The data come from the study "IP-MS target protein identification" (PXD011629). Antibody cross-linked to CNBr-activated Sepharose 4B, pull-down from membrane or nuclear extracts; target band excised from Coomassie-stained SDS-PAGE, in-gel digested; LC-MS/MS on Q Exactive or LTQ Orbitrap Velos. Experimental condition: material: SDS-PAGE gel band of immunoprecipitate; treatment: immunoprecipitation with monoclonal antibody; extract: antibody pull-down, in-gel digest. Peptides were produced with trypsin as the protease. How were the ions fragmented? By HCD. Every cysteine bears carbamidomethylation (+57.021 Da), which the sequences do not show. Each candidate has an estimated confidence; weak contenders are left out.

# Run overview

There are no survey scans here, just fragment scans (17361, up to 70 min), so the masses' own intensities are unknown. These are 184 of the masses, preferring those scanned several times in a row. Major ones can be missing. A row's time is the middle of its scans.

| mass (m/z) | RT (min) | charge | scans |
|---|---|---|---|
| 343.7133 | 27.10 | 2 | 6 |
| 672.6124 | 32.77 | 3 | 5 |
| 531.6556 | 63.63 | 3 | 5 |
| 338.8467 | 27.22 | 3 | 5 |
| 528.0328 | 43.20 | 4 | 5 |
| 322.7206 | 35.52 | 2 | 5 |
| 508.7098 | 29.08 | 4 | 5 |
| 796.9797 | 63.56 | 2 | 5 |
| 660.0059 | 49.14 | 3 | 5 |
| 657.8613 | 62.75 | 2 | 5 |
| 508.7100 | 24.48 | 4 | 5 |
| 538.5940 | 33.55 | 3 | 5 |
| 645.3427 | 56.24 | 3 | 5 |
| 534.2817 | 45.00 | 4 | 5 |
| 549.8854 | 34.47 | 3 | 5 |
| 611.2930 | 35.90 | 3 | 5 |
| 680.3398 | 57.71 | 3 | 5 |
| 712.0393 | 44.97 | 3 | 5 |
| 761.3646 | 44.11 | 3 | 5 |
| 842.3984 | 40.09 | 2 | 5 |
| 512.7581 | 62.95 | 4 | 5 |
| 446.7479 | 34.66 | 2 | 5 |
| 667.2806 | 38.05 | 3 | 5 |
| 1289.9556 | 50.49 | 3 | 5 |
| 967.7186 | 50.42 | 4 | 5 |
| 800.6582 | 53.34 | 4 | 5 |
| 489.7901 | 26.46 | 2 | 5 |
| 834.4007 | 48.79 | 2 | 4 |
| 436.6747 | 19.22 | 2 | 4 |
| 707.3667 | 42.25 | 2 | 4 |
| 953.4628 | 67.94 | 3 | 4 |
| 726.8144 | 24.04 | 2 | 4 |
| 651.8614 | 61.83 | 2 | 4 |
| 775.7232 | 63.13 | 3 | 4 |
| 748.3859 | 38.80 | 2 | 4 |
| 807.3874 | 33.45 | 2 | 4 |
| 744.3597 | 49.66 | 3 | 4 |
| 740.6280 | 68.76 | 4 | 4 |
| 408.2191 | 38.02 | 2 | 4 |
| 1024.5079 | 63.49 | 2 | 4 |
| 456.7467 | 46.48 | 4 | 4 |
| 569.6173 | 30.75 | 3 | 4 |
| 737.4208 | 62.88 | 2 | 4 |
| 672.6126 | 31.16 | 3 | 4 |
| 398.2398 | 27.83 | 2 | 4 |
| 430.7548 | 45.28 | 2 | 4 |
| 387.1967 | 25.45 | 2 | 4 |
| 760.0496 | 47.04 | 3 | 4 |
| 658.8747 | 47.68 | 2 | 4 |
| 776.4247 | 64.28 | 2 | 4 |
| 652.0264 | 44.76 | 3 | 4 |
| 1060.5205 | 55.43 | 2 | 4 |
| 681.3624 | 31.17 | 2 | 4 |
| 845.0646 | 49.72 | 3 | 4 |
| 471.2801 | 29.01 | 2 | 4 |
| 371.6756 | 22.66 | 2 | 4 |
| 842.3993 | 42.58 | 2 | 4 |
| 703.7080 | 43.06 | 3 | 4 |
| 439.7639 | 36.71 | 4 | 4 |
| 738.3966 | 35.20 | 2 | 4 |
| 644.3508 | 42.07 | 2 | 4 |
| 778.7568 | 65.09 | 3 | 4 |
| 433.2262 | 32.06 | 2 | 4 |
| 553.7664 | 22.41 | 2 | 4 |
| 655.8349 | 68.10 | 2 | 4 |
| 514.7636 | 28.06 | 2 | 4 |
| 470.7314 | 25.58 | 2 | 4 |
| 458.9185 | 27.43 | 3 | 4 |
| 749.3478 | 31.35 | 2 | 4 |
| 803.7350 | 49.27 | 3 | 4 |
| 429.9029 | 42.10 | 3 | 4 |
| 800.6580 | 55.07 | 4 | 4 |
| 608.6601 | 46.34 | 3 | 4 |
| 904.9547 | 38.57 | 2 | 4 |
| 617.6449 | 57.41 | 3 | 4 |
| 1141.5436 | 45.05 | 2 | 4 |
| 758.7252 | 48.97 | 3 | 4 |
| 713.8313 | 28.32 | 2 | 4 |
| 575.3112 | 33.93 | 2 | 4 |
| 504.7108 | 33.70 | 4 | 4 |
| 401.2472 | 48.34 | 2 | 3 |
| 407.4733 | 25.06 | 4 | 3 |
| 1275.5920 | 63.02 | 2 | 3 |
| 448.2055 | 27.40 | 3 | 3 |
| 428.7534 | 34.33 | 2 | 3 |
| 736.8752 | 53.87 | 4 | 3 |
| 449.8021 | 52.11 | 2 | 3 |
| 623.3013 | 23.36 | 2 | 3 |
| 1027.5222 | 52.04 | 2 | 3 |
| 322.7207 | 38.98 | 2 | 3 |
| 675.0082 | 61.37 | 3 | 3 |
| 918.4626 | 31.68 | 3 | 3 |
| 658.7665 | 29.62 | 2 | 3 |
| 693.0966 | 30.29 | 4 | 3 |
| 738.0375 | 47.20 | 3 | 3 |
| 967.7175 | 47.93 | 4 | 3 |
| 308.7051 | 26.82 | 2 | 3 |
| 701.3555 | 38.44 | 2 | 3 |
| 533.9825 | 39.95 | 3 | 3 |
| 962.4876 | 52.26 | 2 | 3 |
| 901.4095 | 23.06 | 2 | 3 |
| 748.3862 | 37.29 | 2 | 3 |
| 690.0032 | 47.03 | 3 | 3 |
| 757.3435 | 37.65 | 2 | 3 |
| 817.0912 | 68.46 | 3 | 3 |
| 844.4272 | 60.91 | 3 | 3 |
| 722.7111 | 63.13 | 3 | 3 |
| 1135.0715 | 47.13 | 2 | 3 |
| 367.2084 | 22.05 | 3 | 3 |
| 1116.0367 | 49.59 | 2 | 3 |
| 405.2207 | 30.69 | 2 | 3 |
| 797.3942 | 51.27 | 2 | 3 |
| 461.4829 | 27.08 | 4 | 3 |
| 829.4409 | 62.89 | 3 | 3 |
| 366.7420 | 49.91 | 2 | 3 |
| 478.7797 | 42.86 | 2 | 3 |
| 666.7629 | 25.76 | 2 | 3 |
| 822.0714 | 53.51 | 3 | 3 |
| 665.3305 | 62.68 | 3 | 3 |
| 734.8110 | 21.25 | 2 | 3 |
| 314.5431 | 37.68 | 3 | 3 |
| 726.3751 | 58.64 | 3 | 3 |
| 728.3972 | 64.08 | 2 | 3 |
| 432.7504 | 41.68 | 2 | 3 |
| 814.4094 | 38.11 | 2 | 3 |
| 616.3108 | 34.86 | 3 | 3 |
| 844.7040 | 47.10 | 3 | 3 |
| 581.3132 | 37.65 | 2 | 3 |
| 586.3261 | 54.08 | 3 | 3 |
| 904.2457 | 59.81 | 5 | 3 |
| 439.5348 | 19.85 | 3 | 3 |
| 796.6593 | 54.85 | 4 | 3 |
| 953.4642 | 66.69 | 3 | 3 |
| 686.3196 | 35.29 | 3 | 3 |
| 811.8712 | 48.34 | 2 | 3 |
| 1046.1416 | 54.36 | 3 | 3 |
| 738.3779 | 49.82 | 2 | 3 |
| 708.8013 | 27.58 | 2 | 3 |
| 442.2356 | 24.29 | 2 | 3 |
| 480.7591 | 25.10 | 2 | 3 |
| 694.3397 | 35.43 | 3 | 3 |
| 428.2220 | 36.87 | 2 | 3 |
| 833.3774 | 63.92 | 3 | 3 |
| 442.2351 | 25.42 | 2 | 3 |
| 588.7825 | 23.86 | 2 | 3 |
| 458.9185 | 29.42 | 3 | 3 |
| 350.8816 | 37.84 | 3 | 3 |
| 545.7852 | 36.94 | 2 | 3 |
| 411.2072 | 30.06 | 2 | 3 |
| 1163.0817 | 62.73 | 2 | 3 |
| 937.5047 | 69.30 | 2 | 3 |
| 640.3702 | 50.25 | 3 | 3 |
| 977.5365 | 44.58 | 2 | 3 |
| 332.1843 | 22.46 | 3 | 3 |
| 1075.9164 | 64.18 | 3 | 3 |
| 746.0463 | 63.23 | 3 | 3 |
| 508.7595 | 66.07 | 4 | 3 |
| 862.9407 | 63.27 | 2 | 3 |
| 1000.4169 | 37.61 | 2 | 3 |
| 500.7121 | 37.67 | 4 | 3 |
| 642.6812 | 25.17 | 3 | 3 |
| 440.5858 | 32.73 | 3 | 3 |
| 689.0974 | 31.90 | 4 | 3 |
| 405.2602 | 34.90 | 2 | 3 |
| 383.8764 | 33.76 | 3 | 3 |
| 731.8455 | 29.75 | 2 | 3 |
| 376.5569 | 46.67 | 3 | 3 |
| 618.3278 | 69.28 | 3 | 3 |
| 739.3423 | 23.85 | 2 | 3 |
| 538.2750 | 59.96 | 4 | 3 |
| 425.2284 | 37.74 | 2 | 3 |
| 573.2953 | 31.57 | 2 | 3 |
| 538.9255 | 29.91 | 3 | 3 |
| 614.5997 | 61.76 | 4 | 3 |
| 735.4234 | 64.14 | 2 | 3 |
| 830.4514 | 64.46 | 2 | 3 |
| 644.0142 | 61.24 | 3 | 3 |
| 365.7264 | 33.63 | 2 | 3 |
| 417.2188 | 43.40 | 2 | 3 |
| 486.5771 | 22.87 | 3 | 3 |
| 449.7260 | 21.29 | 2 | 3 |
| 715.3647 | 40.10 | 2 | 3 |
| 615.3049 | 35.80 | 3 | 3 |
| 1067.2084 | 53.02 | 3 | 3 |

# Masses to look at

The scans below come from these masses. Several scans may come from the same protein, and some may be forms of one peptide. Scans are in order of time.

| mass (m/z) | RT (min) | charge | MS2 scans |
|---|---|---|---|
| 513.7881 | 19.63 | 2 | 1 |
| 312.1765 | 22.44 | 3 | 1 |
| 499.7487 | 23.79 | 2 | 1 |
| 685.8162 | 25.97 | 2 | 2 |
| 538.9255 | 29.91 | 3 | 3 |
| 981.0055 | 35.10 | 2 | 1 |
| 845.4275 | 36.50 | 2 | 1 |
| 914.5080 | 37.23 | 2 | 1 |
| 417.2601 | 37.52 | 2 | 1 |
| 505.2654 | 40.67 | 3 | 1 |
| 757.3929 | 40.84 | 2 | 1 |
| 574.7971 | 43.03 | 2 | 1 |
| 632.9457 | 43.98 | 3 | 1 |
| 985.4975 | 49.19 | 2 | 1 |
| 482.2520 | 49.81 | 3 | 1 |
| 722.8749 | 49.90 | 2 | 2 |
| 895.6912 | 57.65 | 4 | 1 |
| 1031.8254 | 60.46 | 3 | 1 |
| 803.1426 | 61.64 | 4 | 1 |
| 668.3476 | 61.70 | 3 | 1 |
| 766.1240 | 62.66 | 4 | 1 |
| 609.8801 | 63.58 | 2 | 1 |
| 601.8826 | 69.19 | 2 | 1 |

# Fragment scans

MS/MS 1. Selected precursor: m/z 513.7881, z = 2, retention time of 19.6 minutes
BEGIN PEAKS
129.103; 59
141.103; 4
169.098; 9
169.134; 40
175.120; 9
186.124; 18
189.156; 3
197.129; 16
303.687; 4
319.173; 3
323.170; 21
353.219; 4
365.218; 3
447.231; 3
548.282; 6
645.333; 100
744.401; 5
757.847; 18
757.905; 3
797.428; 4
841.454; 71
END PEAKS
Likeliest peptide: GKPVPTQGSR
P(correct): 0.99
Competing matches: -
From: 2',3'-cyclic-nucleotide 3'-phosphodiesterase (CNP, P09543, Homo sapiens)
Peak labels: [(645.333, "y6"), (841.454, "y8"), (169.134, "int(PV-CO)"), (323.170, "y6(2+)"), (186.124, "b2"), (197.129, "int(PV)"), (169.098, "b2-NH3"), (175.120, "y1"), (548.282, "y5"), (744.401, "y7"), (365.218, "b4-NH3"), (447.231, "y4"), (319.173, "y3")]

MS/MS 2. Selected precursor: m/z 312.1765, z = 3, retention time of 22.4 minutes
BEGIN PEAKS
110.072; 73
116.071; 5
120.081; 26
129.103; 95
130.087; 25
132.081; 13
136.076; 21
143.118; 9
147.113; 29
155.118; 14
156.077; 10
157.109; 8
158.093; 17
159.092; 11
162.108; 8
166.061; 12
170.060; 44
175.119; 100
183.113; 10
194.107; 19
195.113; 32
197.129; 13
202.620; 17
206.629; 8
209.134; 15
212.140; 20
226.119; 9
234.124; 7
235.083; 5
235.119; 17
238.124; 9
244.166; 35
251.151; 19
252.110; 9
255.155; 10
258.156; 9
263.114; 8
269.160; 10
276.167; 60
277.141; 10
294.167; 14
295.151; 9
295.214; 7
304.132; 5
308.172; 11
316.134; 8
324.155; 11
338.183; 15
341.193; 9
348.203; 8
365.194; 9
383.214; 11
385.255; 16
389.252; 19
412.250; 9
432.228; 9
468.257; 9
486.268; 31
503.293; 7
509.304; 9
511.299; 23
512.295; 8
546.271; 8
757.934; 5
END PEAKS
Likeliest peptide: KM[Oxidation]GVNLTR
P(correct): 0.99
Competing matches: -
From: Pyrroline-5-carboxylate reductase 2 (PYCR2, Q96C36, Homo sapiens)
Peak labels: [(175.119, "y1"), (276.167, "y2"), (486.268, "y4-NH3"), (212.140, "b2-CH4SO"), (389.252, "y3"), (158.093, "y1-NH3"), (269.160, "b3-CH4SO"), (258.156, "y2-H2O"), (432.228, "b4"), (157.109, "y1-H2O"), (316.134, "b3-NH3"), (546.271, "b5"), (503.293, "y4"), (304.132, "int(M[Oxidation]GV)")]

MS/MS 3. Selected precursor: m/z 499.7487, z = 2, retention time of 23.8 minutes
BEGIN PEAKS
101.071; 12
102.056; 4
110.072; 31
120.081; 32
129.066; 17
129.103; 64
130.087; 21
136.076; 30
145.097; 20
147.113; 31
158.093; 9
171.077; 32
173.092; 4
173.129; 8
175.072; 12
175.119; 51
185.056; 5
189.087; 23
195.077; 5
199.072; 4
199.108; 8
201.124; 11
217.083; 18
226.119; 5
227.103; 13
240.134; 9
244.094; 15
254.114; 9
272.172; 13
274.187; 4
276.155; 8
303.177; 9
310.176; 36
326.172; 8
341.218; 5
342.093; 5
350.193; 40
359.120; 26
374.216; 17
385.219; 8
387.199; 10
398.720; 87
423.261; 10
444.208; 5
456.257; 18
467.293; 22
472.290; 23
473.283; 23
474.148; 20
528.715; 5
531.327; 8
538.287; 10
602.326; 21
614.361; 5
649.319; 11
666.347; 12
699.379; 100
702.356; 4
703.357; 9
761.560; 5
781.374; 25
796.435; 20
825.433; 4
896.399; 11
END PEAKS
Likeliest peptide: DSPPEVAGAR
P(correct): 0.99
Competing matches: -
From: Probable arginine--tRNA ligase, mitochondrial (RARS2, Q5T160, Homo sapiens)
Peak labels: [(699.379, "y7"), (398.720, "y8(2+)"), (175.119, "y1"), (350.193, "y7(2+)"), (473.283, "y5"), (602.326, "y6"), (796.435, "y8"), (456.257, "y5-NH3"), (374.216, "y4"), (175.072, "a2"), (303.177, "y3"), (158.093, "y1-NH3"), (326.172, "int(PEV)"), (185.056, "b2-H2O"), (102.056, "imm. E")]
Further peaks fit a co-eluting peptide: TDDQDIYK (2+, m/z 499.23): y1 147.113, b2 217.083, y2 310.176, y3 423.261, y4 538.287, y5 666.347, y6 781.374, y7 896.399

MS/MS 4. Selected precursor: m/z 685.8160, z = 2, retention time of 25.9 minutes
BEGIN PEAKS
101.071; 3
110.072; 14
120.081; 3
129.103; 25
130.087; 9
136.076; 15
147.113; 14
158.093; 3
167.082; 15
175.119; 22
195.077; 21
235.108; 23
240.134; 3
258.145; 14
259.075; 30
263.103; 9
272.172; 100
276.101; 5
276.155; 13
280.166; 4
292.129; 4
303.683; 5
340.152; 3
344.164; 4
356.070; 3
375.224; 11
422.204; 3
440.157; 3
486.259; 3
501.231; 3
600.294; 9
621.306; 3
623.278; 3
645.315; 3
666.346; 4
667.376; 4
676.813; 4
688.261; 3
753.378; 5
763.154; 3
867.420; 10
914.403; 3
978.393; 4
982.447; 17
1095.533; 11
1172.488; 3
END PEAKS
Likeliest peptide: QM[Oxidation]IDNSYQVEK
P(correct): 0.99
Competing matches: -
From: Chitinase-3-like protein 2 (CHI3L2, Q15782, Homo sapiens)
Peak labels: [(259.075, "b2-NH3"), (129.103, "y1-H2O"), (982.447, "y8"), (136.076, "imm. Y"), (258.145, "y2-H2O"), (147.113, "y1"), (276.155, "y2"), (375.224, "y3"), (1095.533, "y9"), (867.420, "y7"), (130.087, "y1-NH3"), (276.101, "b2"), (753.378, "y6"), (676.813, "parent-H2O(2+)"), (978.393, "b8-H2O"), (666.346, "y5"), (688.261, "b6-NH3"), (486.259, "y4-NH3"), (101.071, "a1")]

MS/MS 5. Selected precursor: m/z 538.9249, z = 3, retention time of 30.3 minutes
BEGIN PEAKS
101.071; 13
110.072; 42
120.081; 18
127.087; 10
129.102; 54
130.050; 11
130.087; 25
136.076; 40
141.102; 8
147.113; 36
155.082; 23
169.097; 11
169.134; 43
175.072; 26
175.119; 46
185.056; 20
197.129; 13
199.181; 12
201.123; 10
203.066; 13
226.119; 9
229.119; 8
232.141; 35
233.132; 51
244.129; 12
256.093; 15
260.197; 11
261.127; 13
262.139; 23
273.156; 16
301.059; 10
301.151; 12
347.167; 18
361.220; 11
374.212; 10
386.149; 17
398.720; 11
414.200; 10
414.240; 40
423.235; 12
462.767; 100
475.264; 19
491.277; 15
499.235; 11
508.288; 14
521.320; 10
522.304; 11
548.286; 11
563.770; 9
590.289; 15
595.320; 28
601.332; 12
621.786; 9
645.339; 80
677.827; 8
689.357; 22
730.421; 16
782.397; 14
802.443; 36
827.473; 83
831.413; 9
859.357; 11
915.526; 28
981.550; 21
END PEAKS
Likeliest peptide: M[Oxidation]LLDSEQHPCQLK
P(correct): 0.99
Competing matches: -
From: Pyrroline-5-carboxylate reductase 2 (PYCR2, Q96C36, Homo sapiens)
Peak labels: [(645.339, "y5"), (129.102, "y1-H2O"), (233.132, "a2"), (110.072, "imm. H"), (147.113, "y1"), (130.087, "y1-NH3"), (386.149, "int(PCQ)"), (782.397, "y6"), (197.129, "b2-CH4SO"), (101.071, "imm. Q"), (261.127, "b2"), (260.197, "y2"), (548.286, "y4"), (499.235, "int(PCQL)"), (374.212, "b3"), (563.770, "y9(2+)"), (677.827, "y11(2+)")]

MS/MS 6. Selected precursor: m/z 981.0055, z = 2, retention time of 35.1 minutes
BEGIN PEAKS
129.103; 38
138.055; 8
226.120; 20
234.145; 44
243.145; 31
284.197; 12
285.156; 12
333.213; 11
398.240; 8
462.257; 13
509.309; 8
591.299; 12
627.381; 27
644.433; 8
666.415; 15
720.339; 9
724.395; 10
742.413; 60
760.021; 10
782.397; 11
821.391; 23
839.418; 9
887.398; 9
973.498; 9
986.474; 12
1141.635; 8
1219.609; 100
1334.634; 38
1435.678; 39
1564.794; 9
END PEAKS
Likeliest peptide: LGINKTDPSTLTEEEVSK
P(correct): 0.99
Competing matches: -
From: Monofunctional C1-tetrahydrofolate synthase, mitochondrial (MTHFD1L, Q6UB35, Homo sapiens)
Peak labels: [(1219.609, "y11"), (742.413, "b7"), (234.145, "y2"), (1435.678, "y13"), (129.103, "y1-H2O"), (1334.634, "y12"), (243.145, "int(NK)"), (627.381, "b6"), (821.391, "y7"), (462.257, "y4"), (284.197, "b3"), (591.299, "y5"), (285.156, "int(GIN)"), (782.397, "y14(2+)"), (333.213, "y3"), (724.395, "b7-H2O"), (720.339, "y6"), (839.418, "y15(2+)"), (398.240, "b4"), (509.309, "b5-NH3")]

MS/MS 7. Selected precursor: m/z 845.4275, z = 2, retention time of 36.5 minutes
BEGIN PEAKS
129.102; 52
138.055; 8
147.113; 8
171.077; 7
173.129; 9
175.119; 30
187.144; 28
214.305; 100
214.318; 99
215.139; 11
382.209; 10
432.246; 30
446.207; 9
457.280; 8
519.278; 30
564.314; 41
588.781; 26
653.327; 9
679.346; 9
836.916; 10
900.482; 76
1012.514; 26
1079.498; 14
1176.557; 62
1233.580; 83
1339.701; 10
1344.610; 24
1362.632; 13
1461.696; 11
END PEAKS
Likeliest peptide: KTVQGPPTSDDIFER
P(correct): 0.90
Competing matches: -
From: Ornithine aminotransferase, mitochondrial (OAT, P04181, Homo sapiens)
Peak labels: [(1233.580, "y11"), (1176.557, "y10"), (564.314, "y4"), (175.119, "y1"), (588.781, "y10(2+)"), (1344.610, "y12-NH3"), (1079.498, "y9"), (836.916, "parent-NH3(2+)"), (382.209, "int(VQGP)"), (679.346, "y5"), (457.280, "b4")]

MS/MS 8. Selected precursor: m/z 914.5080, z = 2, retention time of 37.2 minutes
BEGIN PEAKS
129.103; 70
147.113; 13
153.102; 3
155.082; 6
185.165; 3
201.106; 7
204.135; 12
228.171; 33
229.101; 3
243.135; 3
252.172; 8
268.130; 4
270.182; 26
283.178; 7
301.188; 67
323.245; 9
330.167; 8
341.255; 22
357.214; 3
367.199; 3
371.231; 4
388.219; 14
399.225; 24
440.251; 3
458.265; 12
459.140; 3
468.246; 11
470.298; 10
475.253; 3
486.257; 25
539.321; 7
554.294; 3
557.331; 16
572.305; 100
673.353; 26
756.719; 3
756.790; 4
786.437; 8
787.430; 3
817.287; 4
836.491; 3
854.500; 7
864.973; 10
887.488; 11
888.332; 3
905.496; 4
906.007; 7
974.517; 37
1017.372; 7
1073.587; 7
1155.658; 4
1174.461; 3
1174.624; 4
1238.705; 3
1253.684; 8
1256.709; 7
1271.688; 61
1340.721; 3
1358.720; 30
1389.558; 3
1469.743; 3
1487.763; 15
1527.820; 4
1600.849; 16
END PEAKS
Likeliest peptide: VKLESPTVSTLTPSSPGK
P(correct): 0.99
Competing matches: -
From: Pyrroline-5-carboxylate reductase 2 (PYCR2, Q96C36, Homo sapiens)
Peak labels: [(572.305, "y6"), (129.103, "y1-H2O"), (301.188, "y3"), (1271.688, "y13"), (974.517, "y10"), (228.171, "b2"), (1358.720, "y14"), (673.353, "y7"), (486.257, "int(PTVST)"), (399.225, "int(LTPS)"), (341.255, "b3"), (557.331, "b5"), (1600.849, "y16"), (1487.763, "y15"), (388.219, "y4"), (147.113, "y1"), (458.265, "int(KLES)"), (204.135, "y2"), (887.488, "y9"), (470.298, "b4"), (864.973, "y17(2+)"), (323.245, "b3-H2O"), (786.437, "y8"), (330.167, "int(LES)"), (1253.684, "y13-H2O"), (854.500, "b8"), (1256.709, "b12"), (1073.587, "y11"), (283.178, "y3-H2O"), (539.321, "b5-H2O"), (155.082, "int(PG)"), (905.496, "parent-H2O(2+)"), (371.231, "int(KLE)"), (1174.624, "y12"), (1527.820, "b15"), (1155.658, "b11"), (243.135, "int(LE)"), (836.491, "b8-H2O"), (1469.743, "y15-H2O"), (554.294, "y6-H2O"), (475.253, "y5"), (1238.705, "b12-H2O")]

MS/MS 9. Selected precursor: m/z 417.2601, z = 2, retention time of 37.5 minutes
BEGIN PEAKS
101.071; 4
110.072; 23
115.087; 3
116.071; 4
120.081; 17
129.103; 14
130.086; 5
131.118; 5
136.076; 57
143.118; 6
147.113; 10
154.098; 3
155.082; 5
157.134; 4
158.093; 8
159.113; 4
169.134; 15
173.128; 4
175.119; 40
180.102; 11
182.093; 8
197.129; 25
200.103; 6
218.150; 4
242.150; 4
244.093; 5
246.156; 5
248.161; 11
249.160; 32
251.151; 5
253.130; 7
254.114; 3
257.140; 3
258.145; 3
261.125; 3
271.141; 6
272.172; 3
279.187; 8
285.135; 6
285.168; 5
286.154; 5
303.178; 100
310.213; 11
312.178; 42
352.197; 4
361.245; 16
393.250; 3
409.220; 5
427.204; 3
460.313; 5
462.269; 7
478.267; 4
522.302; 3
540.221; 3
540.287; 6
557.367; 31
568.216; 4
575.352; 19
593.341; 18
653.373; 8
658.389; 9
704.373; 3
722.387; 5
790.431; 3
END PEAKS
Likeliest peptide: LYPVLTK
P(correct): 0.98
Competing matches: -
From: Peroxisomal membrane protein 2 (PXMP2, Q9NR77, Homo sapiens)
Peak labels: [(136.076, "imm. Y"), (249.160, "a2"), (557.367, "y5"), (361.245, "y3"), (129.103, "y1-H2O"), (248.161, "y2"), (310.213, "int(PVL)"), (147.113, "y1"), (279.187, "y5(2+)"), (460.313, "y4"), (130.086, "y1-NH3")]

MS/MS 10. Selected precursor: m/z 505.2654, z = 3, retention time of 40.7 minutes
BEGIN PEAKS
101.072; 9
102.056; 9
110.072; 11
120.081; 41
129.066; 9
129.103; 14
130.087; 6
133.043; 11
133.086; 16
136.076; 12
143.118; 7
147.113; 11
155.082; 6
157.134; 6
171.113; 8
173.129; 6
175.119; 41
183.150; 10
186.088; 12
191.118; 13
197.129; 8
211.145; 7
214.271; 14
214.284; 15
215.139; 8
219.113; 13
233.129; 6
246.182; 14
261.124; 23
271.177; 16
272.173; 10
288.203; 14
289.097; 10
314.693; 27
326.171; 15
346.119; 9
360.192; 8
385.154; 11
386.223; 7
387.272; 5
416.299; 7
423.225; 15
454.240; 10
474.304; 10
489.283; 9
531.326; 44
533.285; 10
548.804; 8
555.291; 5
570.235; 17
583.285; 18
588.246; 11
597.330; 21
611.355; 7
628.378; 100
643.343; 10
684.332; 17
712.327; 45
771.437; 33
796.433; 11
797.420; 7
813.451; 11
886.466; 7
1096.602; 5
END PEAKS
Likeliest peptide: ELCQGLGQPGSVLR
P(correct): 0.99
Competing matches: -
From: Ribonuclease inhibitor (RNH1, P13489, Homo sapiens)
Peak labels: [(628.378, "y6"), (531.326, "y5"), (175.119, "y1"), (314.693, "y6(2+)"), (570.235, "b5-H2O"), (271.177, "y2-NH3"), (288.203, "y2"), (588.246, "b5"), (385.154, "b3-H2O"), (796.433, "y8-NH3"), (133.043, "imm. C(cam)"), (474.304, "y4"), (346.119, "int(CQG)"), (101.072, "imm. Q"), (102.056, "a1"), (215.139, "a2"), (611.355, "y6-NH3"), (387.272, "y3")]

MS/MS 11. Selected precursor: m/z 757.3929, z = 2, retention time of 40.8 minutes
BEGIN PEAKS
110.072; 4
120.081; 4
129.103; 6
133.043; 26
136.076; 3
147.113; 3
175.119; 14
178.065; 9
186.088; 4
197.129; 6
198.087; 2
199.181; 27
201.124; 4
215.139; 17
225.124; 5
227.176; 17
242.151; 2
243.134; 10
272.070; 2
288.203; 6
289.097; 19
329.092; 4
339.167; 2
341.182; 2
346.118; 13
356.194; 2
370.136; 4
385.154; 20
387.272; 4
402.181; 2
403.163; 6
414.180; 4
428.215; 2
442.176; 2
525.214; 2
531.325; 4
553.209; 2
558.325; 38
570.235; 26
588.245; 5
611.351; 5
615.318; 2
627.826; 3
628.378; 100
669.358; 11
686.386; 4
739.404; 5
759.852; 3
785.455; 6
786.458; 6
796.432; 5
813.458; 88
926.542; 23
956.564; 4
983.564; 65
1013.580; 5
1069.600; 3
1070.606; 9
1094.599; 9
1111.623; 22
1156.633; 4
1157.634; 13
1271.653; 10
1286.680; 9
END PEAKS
Same neutral mass as scan 10, in a different charge state and at about the same time. The peaks in common include that scan's b5, y1, y2, y3, y5 and y6.
Likeliest peptide: ELCQGLGQPGSVLR
P(correct): 0.99
Competing matches: -
From: Ribonuclease inhibitor (RNH1, P13489, Homo sapiens)
Peak labels: [(628.378, "y6"), (813.458, "y8"), (983.564, "y10"), (133.043, "imm. C(cam)"), (570.235, "b5-H2O"), (926.542, "y9"), (1111.623, "y11"), (385.154, "b3-H2O"), (289.097, "int(CQ)"), (215.139, "a2"), (175.119, "y1"), (346.118, "int(CQG)"), (243.134, "b2"), (1271.653, "y12"), (1094.599, "y11-NH3"), (403.163, "b3"), (288.203, "y2"), (796.432, "y8-NH3"), (588.245, "b5"), (225.124, "b2-H2O"), (739.404, "y7-NH3"), (611.351, "y6-NH3"), (531.325, "y5"), (387.272, "y3"), (186.088, "int(QG)"), (341.182, "int(PGSV)"), (402.181, "int(LCQ)"), (356.194, "int(QGLG)")]
Further peaks fit a co-eluting peptide: LLESGGGLVQPGGSLK (2+, m/z 756.42): y1 147.113, b2 227.176, y6 558.325, y7 686.386, y8 785.455, y12 1069.600, y13 1156.633

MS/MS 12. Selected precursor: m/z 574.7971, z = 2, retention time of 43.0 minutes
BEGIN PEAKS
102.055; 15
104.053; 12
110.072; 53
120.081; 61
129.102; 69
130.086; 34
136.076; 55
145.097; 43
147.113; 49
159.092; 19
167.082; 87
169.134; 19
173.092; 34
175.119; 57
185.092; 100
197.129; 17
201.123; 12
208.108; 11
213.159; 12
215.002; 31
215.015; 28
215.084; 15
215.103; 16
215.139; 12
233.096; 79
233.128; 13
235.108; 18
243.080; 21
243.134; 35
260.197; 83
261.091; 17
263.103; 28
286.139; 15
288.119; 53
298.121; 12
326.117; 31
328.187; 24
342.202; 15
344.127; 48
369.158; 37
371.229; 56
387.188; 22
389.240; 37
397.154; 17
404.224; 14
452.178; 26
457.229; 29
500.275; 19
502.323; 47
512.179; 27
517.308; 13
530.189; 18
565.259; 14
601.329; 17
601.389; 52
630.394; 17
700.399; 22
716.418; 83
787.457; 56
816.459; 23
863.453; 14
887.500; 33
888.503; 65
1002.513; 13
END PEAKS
Likeliest peptide: EMTADVIELK
P(correct): 0.99
Competing matches: -
From: Isoleucine--tRNA ligase, mitochondrial (IARS2, Q9NSE4, Homo sapiens)
Peak labels: [(716.418, "y6"), (260.197, "y2"), (233.096, "a2"), (129.102, "y1-H2O"), (888.503, "y8"), (787.457, "y7"), (371.229, "y3-H2O"), (288.119, "int(TAD)"), (601.389, "y5"), (147.113, "y1"), (344.127, "b3-H2O"), (502.323, "y4"), (389.240, "y3"), (130.086, "y1-NH3"), (457.229, "int(DVIE)"), (328.187, "int(DVI)"), (387.188, "int(TADV)"), (243.080, "b2-H2O"), (530.189, "b5-H2O"), (261.091, "b2"), (286.139, "int(ADV)"), (102.055, "a1"), (342.202, "int(VIE)"), (1002.513, "y9-NH3"), (104.053, "imm. M")]

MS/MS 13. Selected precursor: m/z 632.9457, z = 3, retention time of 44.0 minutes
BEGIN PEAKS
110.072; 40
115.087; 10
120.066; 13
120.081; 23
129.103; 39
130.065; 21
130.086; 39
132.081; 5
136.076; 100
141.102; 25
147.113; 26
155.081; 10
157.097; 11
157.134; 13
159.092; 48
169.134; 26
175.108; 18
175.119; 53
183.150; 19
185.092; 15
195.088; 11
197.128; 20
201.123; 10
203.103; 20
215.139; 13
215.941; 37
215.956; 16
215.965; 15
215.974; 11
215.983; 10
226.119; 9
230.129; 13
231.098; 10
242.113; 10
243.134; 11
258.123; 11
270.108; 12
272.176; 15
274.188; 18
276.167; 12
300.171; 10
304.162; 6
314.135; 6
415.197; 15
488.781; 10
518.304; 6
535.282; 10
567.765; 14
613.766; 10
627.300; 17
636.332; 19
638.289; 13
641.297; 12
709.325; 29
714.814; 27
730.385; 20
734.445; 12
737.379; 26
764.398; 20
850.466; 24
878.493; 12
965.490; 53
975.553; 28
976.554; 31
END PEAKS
Likeliest peptide: TTEEALHASHGFM[Oxidation]WYT
P(correct): 0.90
Competing matches: -
From: NADH dehydrogenase [ubiquinone] 1 alpha subcomplex subunit 13 (NDUFA13, Q9P0J0, Homo sapiens)
Peak labels: [(136.076, "imm. Y"), (159.092, "imm. W"), (110.072, "imm. H"), (714.814, "b13(2+)"), (120.081, "imm. F"), (203.103, "b2"), (175.108, "a2"), (627.300, "b6-H2O"), (185.092, "b2-H2O"), (567.765, "b11(2+)"), (120.066, "y1"), (641.297, "b12(2+)"), (314.135, "b3-H2O")]
Further peaks fit a co-eluting peptide: LWDLTTGTTTR (2+, m/z 632.83): y1 175.119, y2 276.167, b2 300.171, b3 415.197, y5 535.282, y6 636.332, y7 737.379, y8 850.466, y9 965.490

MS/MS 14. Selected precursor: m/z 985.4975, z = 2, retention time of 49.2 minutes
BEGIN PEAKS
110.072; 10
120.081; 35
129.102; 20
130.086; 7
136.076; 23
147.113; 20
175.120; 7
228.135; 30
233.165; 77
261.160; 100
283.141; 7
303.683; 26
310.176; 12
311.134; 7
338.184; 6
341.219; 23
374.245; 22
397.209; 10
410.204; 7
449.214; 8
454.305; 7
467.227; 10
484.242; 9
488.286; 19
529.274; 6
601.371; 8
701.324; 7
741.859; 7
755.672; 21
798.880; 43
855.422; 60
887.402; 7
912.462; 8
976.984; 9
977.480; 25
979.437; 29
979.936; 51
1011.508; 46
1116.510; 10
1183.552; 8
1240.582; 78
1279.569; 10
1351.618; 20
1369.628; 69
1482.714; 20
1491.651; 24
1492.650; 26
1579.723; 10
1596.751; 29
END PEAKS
Likeliest peptide: FLINLEGGDIREESSYK
P(correct): 0.99
Competing matches: -
From: Isoleucine--tRNA ligase, mitochondrial (IARS2, Q9NSE4, Homo sapiens)
Peak labels: [(261.160, "b2"), (1240.582, "y11"), (233.165, "a2"), (1369.628, "y12"), (855.422, "y15(2+)"), (1011.508, "y8"), (798.880, "y14(2+)"), (120.081, "imm. F"), (228.135, "int(IN)"), (1596.751, "y14"), (136.076, "imm. Y"), (341.219, "int(LIN)"), (374.245, "b3"), (1482.714, "y13"), (147.113, "y1"), (1351.618, "y12-H2O"), (129.102, "y1-H2O"), (488.286, "b4"), (310.176, "y2"), (397.209, "y3"), (1579.723, "y14-NH3"), (976.984, "parent-NH3(2+)"), (484.242, "y4"), (1183.552, "y10"), (601.371, "b5"), (130.086, "y1-NH3"), (741.859, "y13(2+)"), (454.305, "int(LINL)")]

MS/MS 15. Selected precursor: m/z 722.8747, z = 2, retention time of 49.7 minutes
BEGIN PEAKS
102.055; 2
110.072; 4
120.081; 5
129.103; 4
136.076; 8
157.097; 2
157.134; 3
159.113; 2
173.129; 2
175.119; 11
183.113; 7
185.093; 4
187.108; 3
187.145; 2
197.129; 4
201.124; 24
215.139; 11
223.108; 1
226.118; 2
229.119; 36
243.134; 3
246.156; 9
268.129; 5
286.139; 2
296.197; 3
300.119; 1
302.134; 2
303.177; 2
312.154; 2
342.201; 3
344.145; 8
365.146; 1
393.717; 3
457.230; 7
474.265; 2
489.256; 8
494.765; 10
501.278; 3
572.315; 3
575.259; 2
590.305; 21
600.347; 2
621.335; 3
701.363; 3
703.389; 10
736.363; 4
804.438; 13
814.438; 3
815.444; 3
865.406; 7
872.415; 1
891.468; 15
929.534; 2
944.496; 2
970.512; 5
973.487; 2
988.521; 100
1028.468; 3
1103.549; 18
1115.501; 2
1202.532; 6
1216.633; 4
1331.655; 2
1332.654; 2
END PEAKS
Likeliest peptide: LDIDPSTITWQR
P(correct): 0.99
Competing matches: -
From: Monofunctional C1-tetrahydrofolate synthase, mitochondrial (MTHFD1L, Q6UB35, Homo sapiens)
Peak labels: [(988.521, "y8"), (229.119, "b2"), (201.124, "a2"), (590.305, "y4"), (1103.549, "y9"), (891.468, "y7"), (804.438, "y6"), (215.139, "int(TI)"), (175.119, "y1"), (494.765, "y8(2+)"), (703.389, "y5"), (489.256, "y3"), (344.145, "int(DID)"), (457.230, "b4"), (268.129, "int(PST-H2O)"), (970.512, "y8-H2O"), (1216.633, "y10"), (185.093, "int(PS)"), (197.129, "int(TI-H2O)"), (342.201, "b3"), (393.717, "y6-H2O(2+)"), (157.097, "int(PS-CO)"), (303.177, "y2"), (1332.654, "y11 M+1"), (286.139, "int(PST)"), (1331.655, "y11"), (187.145, "int(TI-CO)"), (300.119, "int(DPS)")]

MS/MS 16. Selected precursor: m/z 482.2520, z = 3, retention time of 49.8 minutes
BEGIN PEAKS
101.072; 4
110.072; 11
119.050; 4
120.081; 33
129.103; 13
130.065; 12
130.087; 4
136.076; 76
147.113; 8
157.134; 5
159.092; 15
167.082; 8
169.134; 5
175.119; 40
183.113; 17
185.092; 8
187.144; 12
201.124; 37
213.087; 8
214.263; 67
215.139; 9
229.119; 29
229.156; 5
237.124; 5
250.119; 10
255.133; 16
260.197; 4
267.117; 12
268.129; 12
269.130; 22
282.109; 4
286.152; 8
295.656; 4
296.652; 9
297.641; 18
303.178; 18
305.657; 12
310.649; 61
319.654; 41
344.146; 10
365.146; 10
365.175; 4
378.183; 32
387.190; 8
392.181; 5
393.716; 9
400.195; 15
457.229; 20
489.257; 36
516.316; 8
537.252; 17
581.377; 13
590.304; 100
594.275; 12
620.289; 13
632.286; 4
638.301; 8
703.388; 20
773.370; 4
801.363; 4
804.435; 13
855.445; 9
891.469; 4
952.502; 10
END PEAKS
The same neutral mass as scan 15, in a different charge state and at about the same time. Recurring here: scan 15's b4, y1, y2, y3, y4, y5, y6 and y7.
Likeliest peptide: LDIDPSTITWQR
P(correct): 0.99
Competing matches: -
From: Monofunctional C1-tetrahydrofolate synthase, mitochondrial (MTHFD1L, Q6UB35, Homo sapiens)
Peak labels: [(590.304, "y4"), (175.119, "y1"), (201.124, "a2"), (489.257, "y3"), (229.119, "b2"), (703.388, "y5"), (457.229, "b4"), (303.178, "y2"), (159.092, "imm. W"), (804.435, "y6"), (344.146, "int(DID)"), (855.445, "b8"), (393.716, "y6-H2O(2+)"), (286.152, "y2-NH3"), (101.072, "imm. Q"), (295.656, "y4(2+)"), (891.469, "y7")]

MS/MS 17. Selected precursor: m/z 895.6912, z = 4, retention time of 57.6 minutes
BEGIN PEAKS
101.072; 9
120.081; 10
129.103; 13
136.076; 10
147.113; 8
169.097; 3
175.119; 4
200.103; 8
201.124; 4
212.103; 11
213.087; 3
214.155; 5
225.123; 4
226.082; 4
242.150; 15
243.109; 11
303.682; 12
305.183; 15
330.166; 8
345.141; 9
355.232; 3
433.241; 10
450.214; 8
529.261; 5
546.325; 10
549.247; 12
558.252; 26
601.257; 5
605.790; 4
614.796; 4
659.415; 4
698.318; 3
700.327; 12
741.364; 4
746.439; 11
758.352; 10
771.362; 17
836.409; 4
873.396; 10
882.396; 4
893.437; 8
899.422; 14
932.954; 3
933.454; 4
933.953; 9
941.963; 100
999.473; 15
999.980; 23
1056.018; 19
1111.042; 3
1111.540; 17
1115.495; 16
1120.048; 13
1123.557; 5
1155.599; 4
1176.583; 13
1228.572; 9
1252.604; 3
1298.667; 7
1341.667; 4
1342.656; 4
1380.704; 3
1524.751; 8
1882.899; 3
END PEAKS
Likeliest peptide: NQKDDVAQTDLLQIDPNFGSKEDFDSLLQSAK
P(correct): 0.99
Competing matches: -
From: Amino acid transporter heavy chain SLC3A2 (SLC3A2, P08195, Homo sapiens)
Peak labels: [(941.963, "y17(2+)"), (558.252, "b10(2+)"), (999.980, "y18(2+) M+1"), (1056.018, "y19(2+)"), (1111.540, "y20-NH3(2+)"), (771.362, "b7"), (1115.495, "b10"), (305.183, "y3"), (999.473, "y18(2+)"), (242.150, "int(LQ)"), (899.422, "b8"), (1120.048, "y20(2+)"), (129.103, "y1-H2O"), (1176.583, "y21(2+)"), (549.247, "b10-H2O(2+)"), (700.327, "b6"), (243.109, "b2"), (746.439, "y7"), (212.103, "int(PN)"), (120.081, "imm. F"), (546.325, "y5"), (433.241, "y4"), (933.953, "y17-NH3(2+) M+1"), (101.072, "imm. Q"), (345.141, "int(QTD)"), (1228.572, "b11"), (1524.751, "y14"), (147.113, "y1"), (200.103, "int(AQ)"), (330.166, "int(TDL)"), (450.214, "b8(2+)"), (893.437, "y16(2+)"), (601.257, "b5"), (214.155, "int(LQ-CO)"), (1123.557, "y10"), (201.124, "y2-NH3"), (933.454, "y17-NH3(2+)"), (882.396, "b8-NH3"), (614.796, "b11(2+)"), (226.082, "b2-NH3"), (605.790, "b11-H2O(2+)"), (836.409, "y15(2+)"), (1341.667, "b12"), (659.415, "y6"), (1380.704, "y12"), (932.954, "y17-H2O(2+)"), (355.232, "int(LLQ)"), (1111.042, "y20-H2O(2+)"), (1252.604, "y11"), (213.087, "int(DP)")]

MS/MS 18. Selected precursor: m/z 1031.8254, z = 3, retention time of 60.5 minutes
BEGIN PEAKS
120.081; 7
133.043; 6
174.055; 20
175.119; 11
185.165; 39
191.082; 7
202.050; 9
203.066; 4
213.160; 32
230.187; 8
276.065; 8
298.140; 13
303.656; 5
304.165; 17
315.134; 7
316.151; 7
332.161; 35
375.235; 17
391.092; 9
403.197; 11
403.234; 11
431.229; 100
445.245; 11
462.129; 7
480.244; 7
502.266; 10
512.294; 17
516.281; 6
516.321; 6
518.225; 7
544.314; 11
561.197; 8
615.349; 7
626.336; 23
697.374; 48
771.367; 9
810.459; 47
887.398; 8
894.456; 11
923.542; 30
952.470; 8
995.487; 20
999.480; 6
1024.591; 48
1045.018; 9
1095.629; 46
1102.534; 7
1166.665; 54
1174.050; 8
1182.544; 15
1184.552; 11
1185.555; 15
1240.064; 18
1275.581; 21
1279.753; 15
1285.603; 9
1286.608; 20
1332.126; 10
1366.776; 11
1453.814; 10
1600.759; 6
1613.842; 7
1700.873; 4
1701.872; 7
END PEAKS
Likeliest peptide: VLW[Dioxidation]LADCDVSDSSCSSLAATLLANHSLR
P(correct): 0.90
Competing matches: -
From: Ribonuclease inhibitor (RNH1, P13489, Homo sapiens)
Peak labels: [(431.229, "b3"), (1166.665, "y11"), (697.374, "y6"), (1024.591, "y9"), (810.459, "y7"), (1095.629, "y10"), (185.165, "a2"), (332.161, "int(LW[Dioxidation])"), (213.160, "b2"), (923.542, "y8"), (626.336, "y5"), (1275.581, "y24(2+)"), (995.487, "y19(2+)"), (1240.064, "y23(2+)"), (375.235, "y3"), (512.294, "y4"), (304.165, "int(LW[Dioxidation]-CO)"), (1279.753, "y12"), (1182.544, "y22(2+)"), (445.245, "int(LW[Dioxidation]L)"), (403.197, "int(W[Dioxidation]LA)"), (175.119, "y1"), (403.234, "a3"), (894.456, "y17(2+)"), (1366.776, "y13"), (544.314, "b4"), (1453.814, "y14"), (1332.126, "y25(2+)"), (391.092, "int(DCD)"), (1045.018, "y20(2+)"), (276.065, "int(DC)"), (462.129, "int(ADCD)"), (518.225, "int(W[Dioxidation]LAD)"), (1613.842, "y15"), (615.349, "b5"), (1102.534, "y21(2+)"), (1701.872, "y16 M+1"), (516.281, "int(LW[Dioxidation]LA)"), (133.043, "imm. C(cam)"), (516.321, "a4"), (1700.873, "y16"), (203.066, "int(SD)")]

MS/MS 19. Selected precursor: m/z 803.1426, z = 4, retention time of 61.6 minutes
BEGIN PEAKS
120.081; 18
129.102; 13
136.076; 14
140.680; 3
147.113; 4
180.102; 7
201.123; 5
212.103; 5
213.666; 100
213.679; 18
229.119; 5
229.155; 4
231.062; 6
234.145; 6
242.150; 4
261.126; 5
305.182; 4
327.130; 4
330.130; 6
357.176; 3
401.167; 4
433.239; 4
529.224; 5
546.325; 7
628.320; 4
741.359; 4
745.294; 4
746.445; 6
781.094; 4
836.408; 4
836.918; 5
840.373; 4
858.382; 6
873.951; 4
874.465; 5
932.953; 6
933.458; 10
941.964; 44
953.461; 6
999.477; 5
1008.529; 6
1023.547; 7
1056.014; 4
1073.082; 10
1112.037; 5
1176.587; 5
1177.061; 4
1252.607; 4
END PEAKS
Against scan 17, the neutral mass is about 370.19 Da lighter. Shared peaks include that scan's y5, y7, y11, y15(2+), y17(2+), y18(2+), y19(2+) and y21(2+). Moved by the same mass: that scan's b5 to 231.062 (b2 here), b6 to 330.130 (b3 here), b7 to 401.167 (b4 here), b8 to 529.224 (b5 here), b10 to 745.294 (b7 here).
Likeliest peptide: DDVAQTDLLQIDPNFGSKEDFDSLLQSAK
P(correct): 0.99
Competing matches: -
From: Amino acid transporter heavy chain SLC3A2 (SLC3A2, P08195, Homo sapiens)
Peak labels: [(941.964, "y17(2+)"), (120.081, "imm. F"), (129.102, "y1-H2O"), (933.458, "y17-NH3(2+)"), (546.325, "y5"), (858.382, "b8"), (330.130, "b3"), (231.062, "b2"), (953.461, "b9-H2O"), (746.445, "y7"), (1008.529, "y9"), (932.953, "y17-H2O(2+)"), (212.103, "int(PN)"), (201.123, "y2-NH3"), (229.119, "int(DL)"), (529.224, "b5"), (999.477, "y18(2+)"), (1176.587, "y21(2+)"), (1056.014, "y19(2+)"), (840.373, "b8-H2O"), (147.113, "y1"), (836.408, "y15(2+)"), (242.150, "int(LQ)"), (1252.607, "y11"), (401.167, "b4"), (305.182, "y3"), (745.294, "b7"), (327.130, "int(DPN)"), (433.239, "y4"), (628.320, "y17(3+)"), (357.176, "int(QID)")]

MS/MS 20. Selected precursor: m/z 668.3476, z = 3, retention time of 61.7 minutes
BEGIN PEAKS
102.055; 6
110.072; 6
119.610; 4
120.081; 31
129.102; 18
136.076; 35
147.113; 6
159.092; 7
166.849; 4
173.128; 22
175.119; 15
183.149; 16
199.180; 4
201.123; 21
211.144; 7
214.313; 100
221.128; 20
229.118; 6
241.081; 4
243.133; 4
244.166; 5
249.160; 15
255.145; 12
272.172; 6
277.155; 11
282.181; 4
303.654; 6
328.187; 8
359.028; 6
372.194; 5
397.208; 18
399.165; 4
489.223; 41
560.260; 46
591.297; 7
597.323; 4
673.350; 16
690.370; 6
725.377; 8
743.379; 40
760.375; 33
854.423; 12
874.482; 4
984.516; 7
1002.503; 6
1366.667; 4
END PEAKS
Likeliest peptide: LYPLADSLQELSLAGCPR
P(correct): 0.90
Competing matches: -
From: Distal membrane-arm assembly complex protein 2 (DMAC2, Q9NW81, Homo sapiens)
Peak labels: [(560.260, "y5"), (489.223, "y4"), (136.076, "imm. Y"), (397.208, "int(PLAD)"), (673.350, "b6"), (175.119, "y1"), (249.160, "a2"), (255.145, "y2-NH3"), (277.155, "b2"), (272.172, "y2"), (1002.503, "y9"), (102.055, "imm. E"), (597.323, "int(PLADSL)"), (282.181, "int(PLA)")]

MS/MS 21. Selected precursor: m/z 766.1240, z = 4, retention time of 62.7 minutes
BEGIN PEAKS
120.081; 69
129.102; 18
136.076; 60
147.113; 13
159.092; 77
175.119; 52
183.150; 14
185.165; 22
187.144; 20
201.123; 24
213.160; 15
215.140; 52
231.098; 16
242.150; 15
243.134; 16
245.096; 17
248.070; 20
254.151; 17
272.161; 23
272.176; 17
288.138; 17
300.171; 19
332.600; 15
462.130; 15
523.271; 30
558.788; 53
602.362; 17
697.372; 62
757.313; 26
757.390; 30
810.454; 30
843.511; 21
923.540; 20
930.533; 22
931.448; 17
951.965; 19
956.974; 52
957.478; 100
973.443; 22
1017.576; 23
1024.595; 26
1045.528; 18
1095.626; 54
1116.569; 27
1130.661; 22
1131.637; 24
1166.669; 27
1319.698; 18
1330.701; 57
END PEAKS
Against scan 18, this peptide measures about 31.99 Da lighter. Recurring here: that scan's b2, y1, y6, y7, y8, y9, y10 and y11.
Likeliest peptide: VLWLADCDVSDSSCSSLAATLLANHSLR
P(correct): 0.90
Competing matches: -
From: Ribonuclease inhibitor (RNH1, P13489, Homo sapiens)
Peak labels: [(159.092, "imm. W"), (697.372, "y6"), (1095.626, "y10"), (175.119, "y1"), (810.454, "y7"), (1166.669, "y11"), (1024.595, "y9"), (272.161, "int(SLA)"), (185.165, "a2"), (973.443, "b8"), (923.540, "y8"), (951.965, "y18(2+)"), (254.151, "int(SLA-H2O)"), (462.130, "int(ADCD)"), (213.160, "b2")]

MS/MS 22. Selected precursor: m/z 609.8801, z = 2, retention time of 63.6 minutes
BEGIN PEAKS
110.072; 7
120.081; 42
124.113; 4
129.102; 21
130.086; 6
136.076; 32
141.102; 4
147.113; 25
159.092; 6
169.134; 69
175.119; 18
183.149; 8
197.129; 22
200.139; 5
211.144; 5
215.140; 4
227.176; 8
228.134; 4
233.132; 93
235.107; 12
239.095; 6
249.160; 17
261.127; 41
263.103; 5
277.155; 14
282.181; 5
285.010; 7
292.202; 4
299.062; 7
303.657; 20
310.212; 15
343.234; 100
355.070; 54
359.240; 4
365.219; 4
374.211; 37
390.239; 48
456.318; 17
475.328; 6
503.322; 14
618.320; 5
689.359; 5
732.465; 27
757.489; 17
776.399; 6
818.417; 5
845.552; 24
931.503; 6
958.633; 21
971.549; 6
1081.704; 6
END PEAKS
Likeliest peptide: M[Oxidation]ILIYLLPVK
P(correct): 0.99
Competing matches: -
From: PCI domain-containing protein 2 (PCID2, Q5JVF3, Homo sapiens)
Peak labels: [(343.234, "y3"), (233.132, "a2"), (390.239, "int(LIY)"), (261.127, "b2"), (374.211, "b3"), (136.076, "imm. Y"), (732.465, "y6"), (147.113, "y1"), (845.552, "y7"), (197.129, "b2-CH4SO"), (958.633, "y8"), (129.102, "y1-H2O"), (249.160, "int(IY-CO)"), (456.318, "y4"), (310.212, "b3-CH4SO"), (277.155, "int(IY)"), (503.322, "int(ILIY)"), (183.149, "int(LP-CO)"), (227.176, "int(IL)"), (130.086, "y1-NH3"), (211.144, "int(LP)")]

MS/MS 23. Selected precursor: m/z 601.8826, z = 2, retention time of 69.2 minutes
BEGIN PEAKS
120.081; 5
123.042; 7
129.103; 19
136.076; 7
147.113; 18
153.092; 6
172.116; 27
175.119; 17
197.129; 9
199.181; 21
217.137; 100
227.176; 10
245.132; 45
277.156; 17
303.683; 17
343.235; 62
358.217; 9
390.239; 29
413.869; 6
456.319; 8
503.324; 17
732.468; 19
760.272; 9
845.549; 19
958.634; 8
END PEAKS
Compared with scan 22, the neutral mass is about 15.99 Da lighter. Shared peaks include that scan's y1, y3, y4, y6, y7 and y8. Moved by the same mass: scan 22's b2 to 245.132, b3 to 358.217.
Likeliest peptide: MILIYLLPVK
P(correct): 0.99
Competing matches: -
From: PCI domain-containing protein 2 (PCID2, Q5JVF3, Homo sapiens)
Peak labels: [(217.137, "a2"), (343.235, "y3"), (245.132, "b2"), (390.239, "int(LIY)"), (199.181, "int(IL-CO)"), (732.468, "y6"), (129.103, "y1-H2O"), (845.549, "y7"), (147.113, "y1"), (277.156, "int(IY)"), (503.324, "int(ILIY)"), (227.176, "int(IL)"), (197.129, "int(PV)"), (358.217, "b3"), (958.634, "y8"), (456.319, "y4"), (136.076, "imm. Y")]

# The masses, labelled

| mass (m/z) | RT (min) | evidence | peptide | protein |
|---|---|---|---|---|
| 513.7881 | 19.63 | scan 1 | GKPVPTQGSR | CNP |
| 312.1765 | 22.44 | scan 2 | KM[Oxidation]GVNLTR | PYCR2 |
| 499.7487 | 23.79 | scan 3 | DSPPEVAGAR | RARS2 |
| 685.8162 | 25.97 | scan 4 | QM[Oxidation]IDNSYQVEK | CHI3L2 |
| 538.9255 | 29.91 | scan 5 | M[Oxidation]LLDSEQHPCQLK | PYCR2 |
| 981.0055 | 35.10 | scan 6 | LGINKTDPSTLTEEEVSK | MTHFD1L |
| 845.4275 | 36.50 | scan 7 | KTVQGPPTSDDIFER | OAT |
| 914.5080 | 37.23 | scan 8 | VKLESPTVSTLTPSSPGK | PYCR2 |
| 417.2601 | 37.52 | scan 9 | LYPVLTK | PXMP2 |
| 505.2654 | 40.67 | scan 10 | ELCQGLGQPGSVLR | RNH1 |
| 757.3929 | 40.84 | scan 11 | ELCQGLGQPGSVLR | RNH1 |
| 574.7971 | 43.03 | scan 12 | EMTADVIELK | IARS2 |
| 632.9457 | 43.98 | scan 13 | TTEEALHASHGFM[Oxidation]WYT | NDUFA13 |
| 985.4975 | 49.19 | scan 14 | FLINLEGGDIREESSYK | IARS2 |
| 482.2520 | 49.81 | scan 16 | LDIDPSTITWQR | MTHFD1L |
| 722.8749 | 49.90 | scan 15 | LDIDPSTITWQR | MTHFD1L |
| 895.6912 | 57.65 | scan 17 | NQKDDVAQTDLLQIDPNFGSKEDFDSLLQSAK | SLC3A2 |
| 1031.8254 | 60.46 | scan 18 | VLW[Dioxidation]LADCDVSDSSCSSLAATLLANHSLR | RNH1 |
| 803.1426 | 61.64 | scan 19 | DDVAQTDLLQIDPNFGSKEDFDSLLQSAK | SLC3A2 |
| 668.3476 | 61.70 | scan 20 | LYPLADSLQELSLAGCPR | DMAC2 |
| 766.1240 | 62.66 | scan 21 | VLWLADCDVSDSSCSSLAATLLANHSLR | RNH1 |
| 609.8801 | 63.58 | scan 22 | M[Oxidation]ILIYLLPVK | PCID2 |
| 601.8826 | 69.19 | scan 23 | MILIYLLPVK | PCID2 |

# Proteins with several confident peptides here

- Scans 2, 5 and 8: 3 peptides of Pyrroline-5-carboxylate reductase 2 (PYCR2, Q96C36, Homo sapiens). These scans cover residues 47-54, 216-228 and 290-307 of its 320 residues.
- Scans 6, 15 and 16: 2 peptides of Monofunctional C1-tetrahydrofolate synthase, mitochondrial (MTHFD1L, Q6UB35, Homo sapiens). These scans cover residues 543-560 and 564-575 of its 978 residues.
- Scans 10, 11, 18 and 21: 2 peptides of Ribonuclease inhibitor (RNH1, P13489, Homo sapiens). These scans cover residues 360-401 of its 461 residues.
- Scans 12 and 14: 2 peptides of Isoleucine--tRNA ligase, mitochondrial (IARS2, Q9NSE4, Homo sapiens). These scans cover residues 948-957 and 960-976 of its 1012 residues.
- Scans 17 and 19: 2 peptides of Amino acid transporter heavy chain SLC3A2 (SLC3A2, P08195, Homo sapiens). These scans cover residues 267-298 of its 630 residues.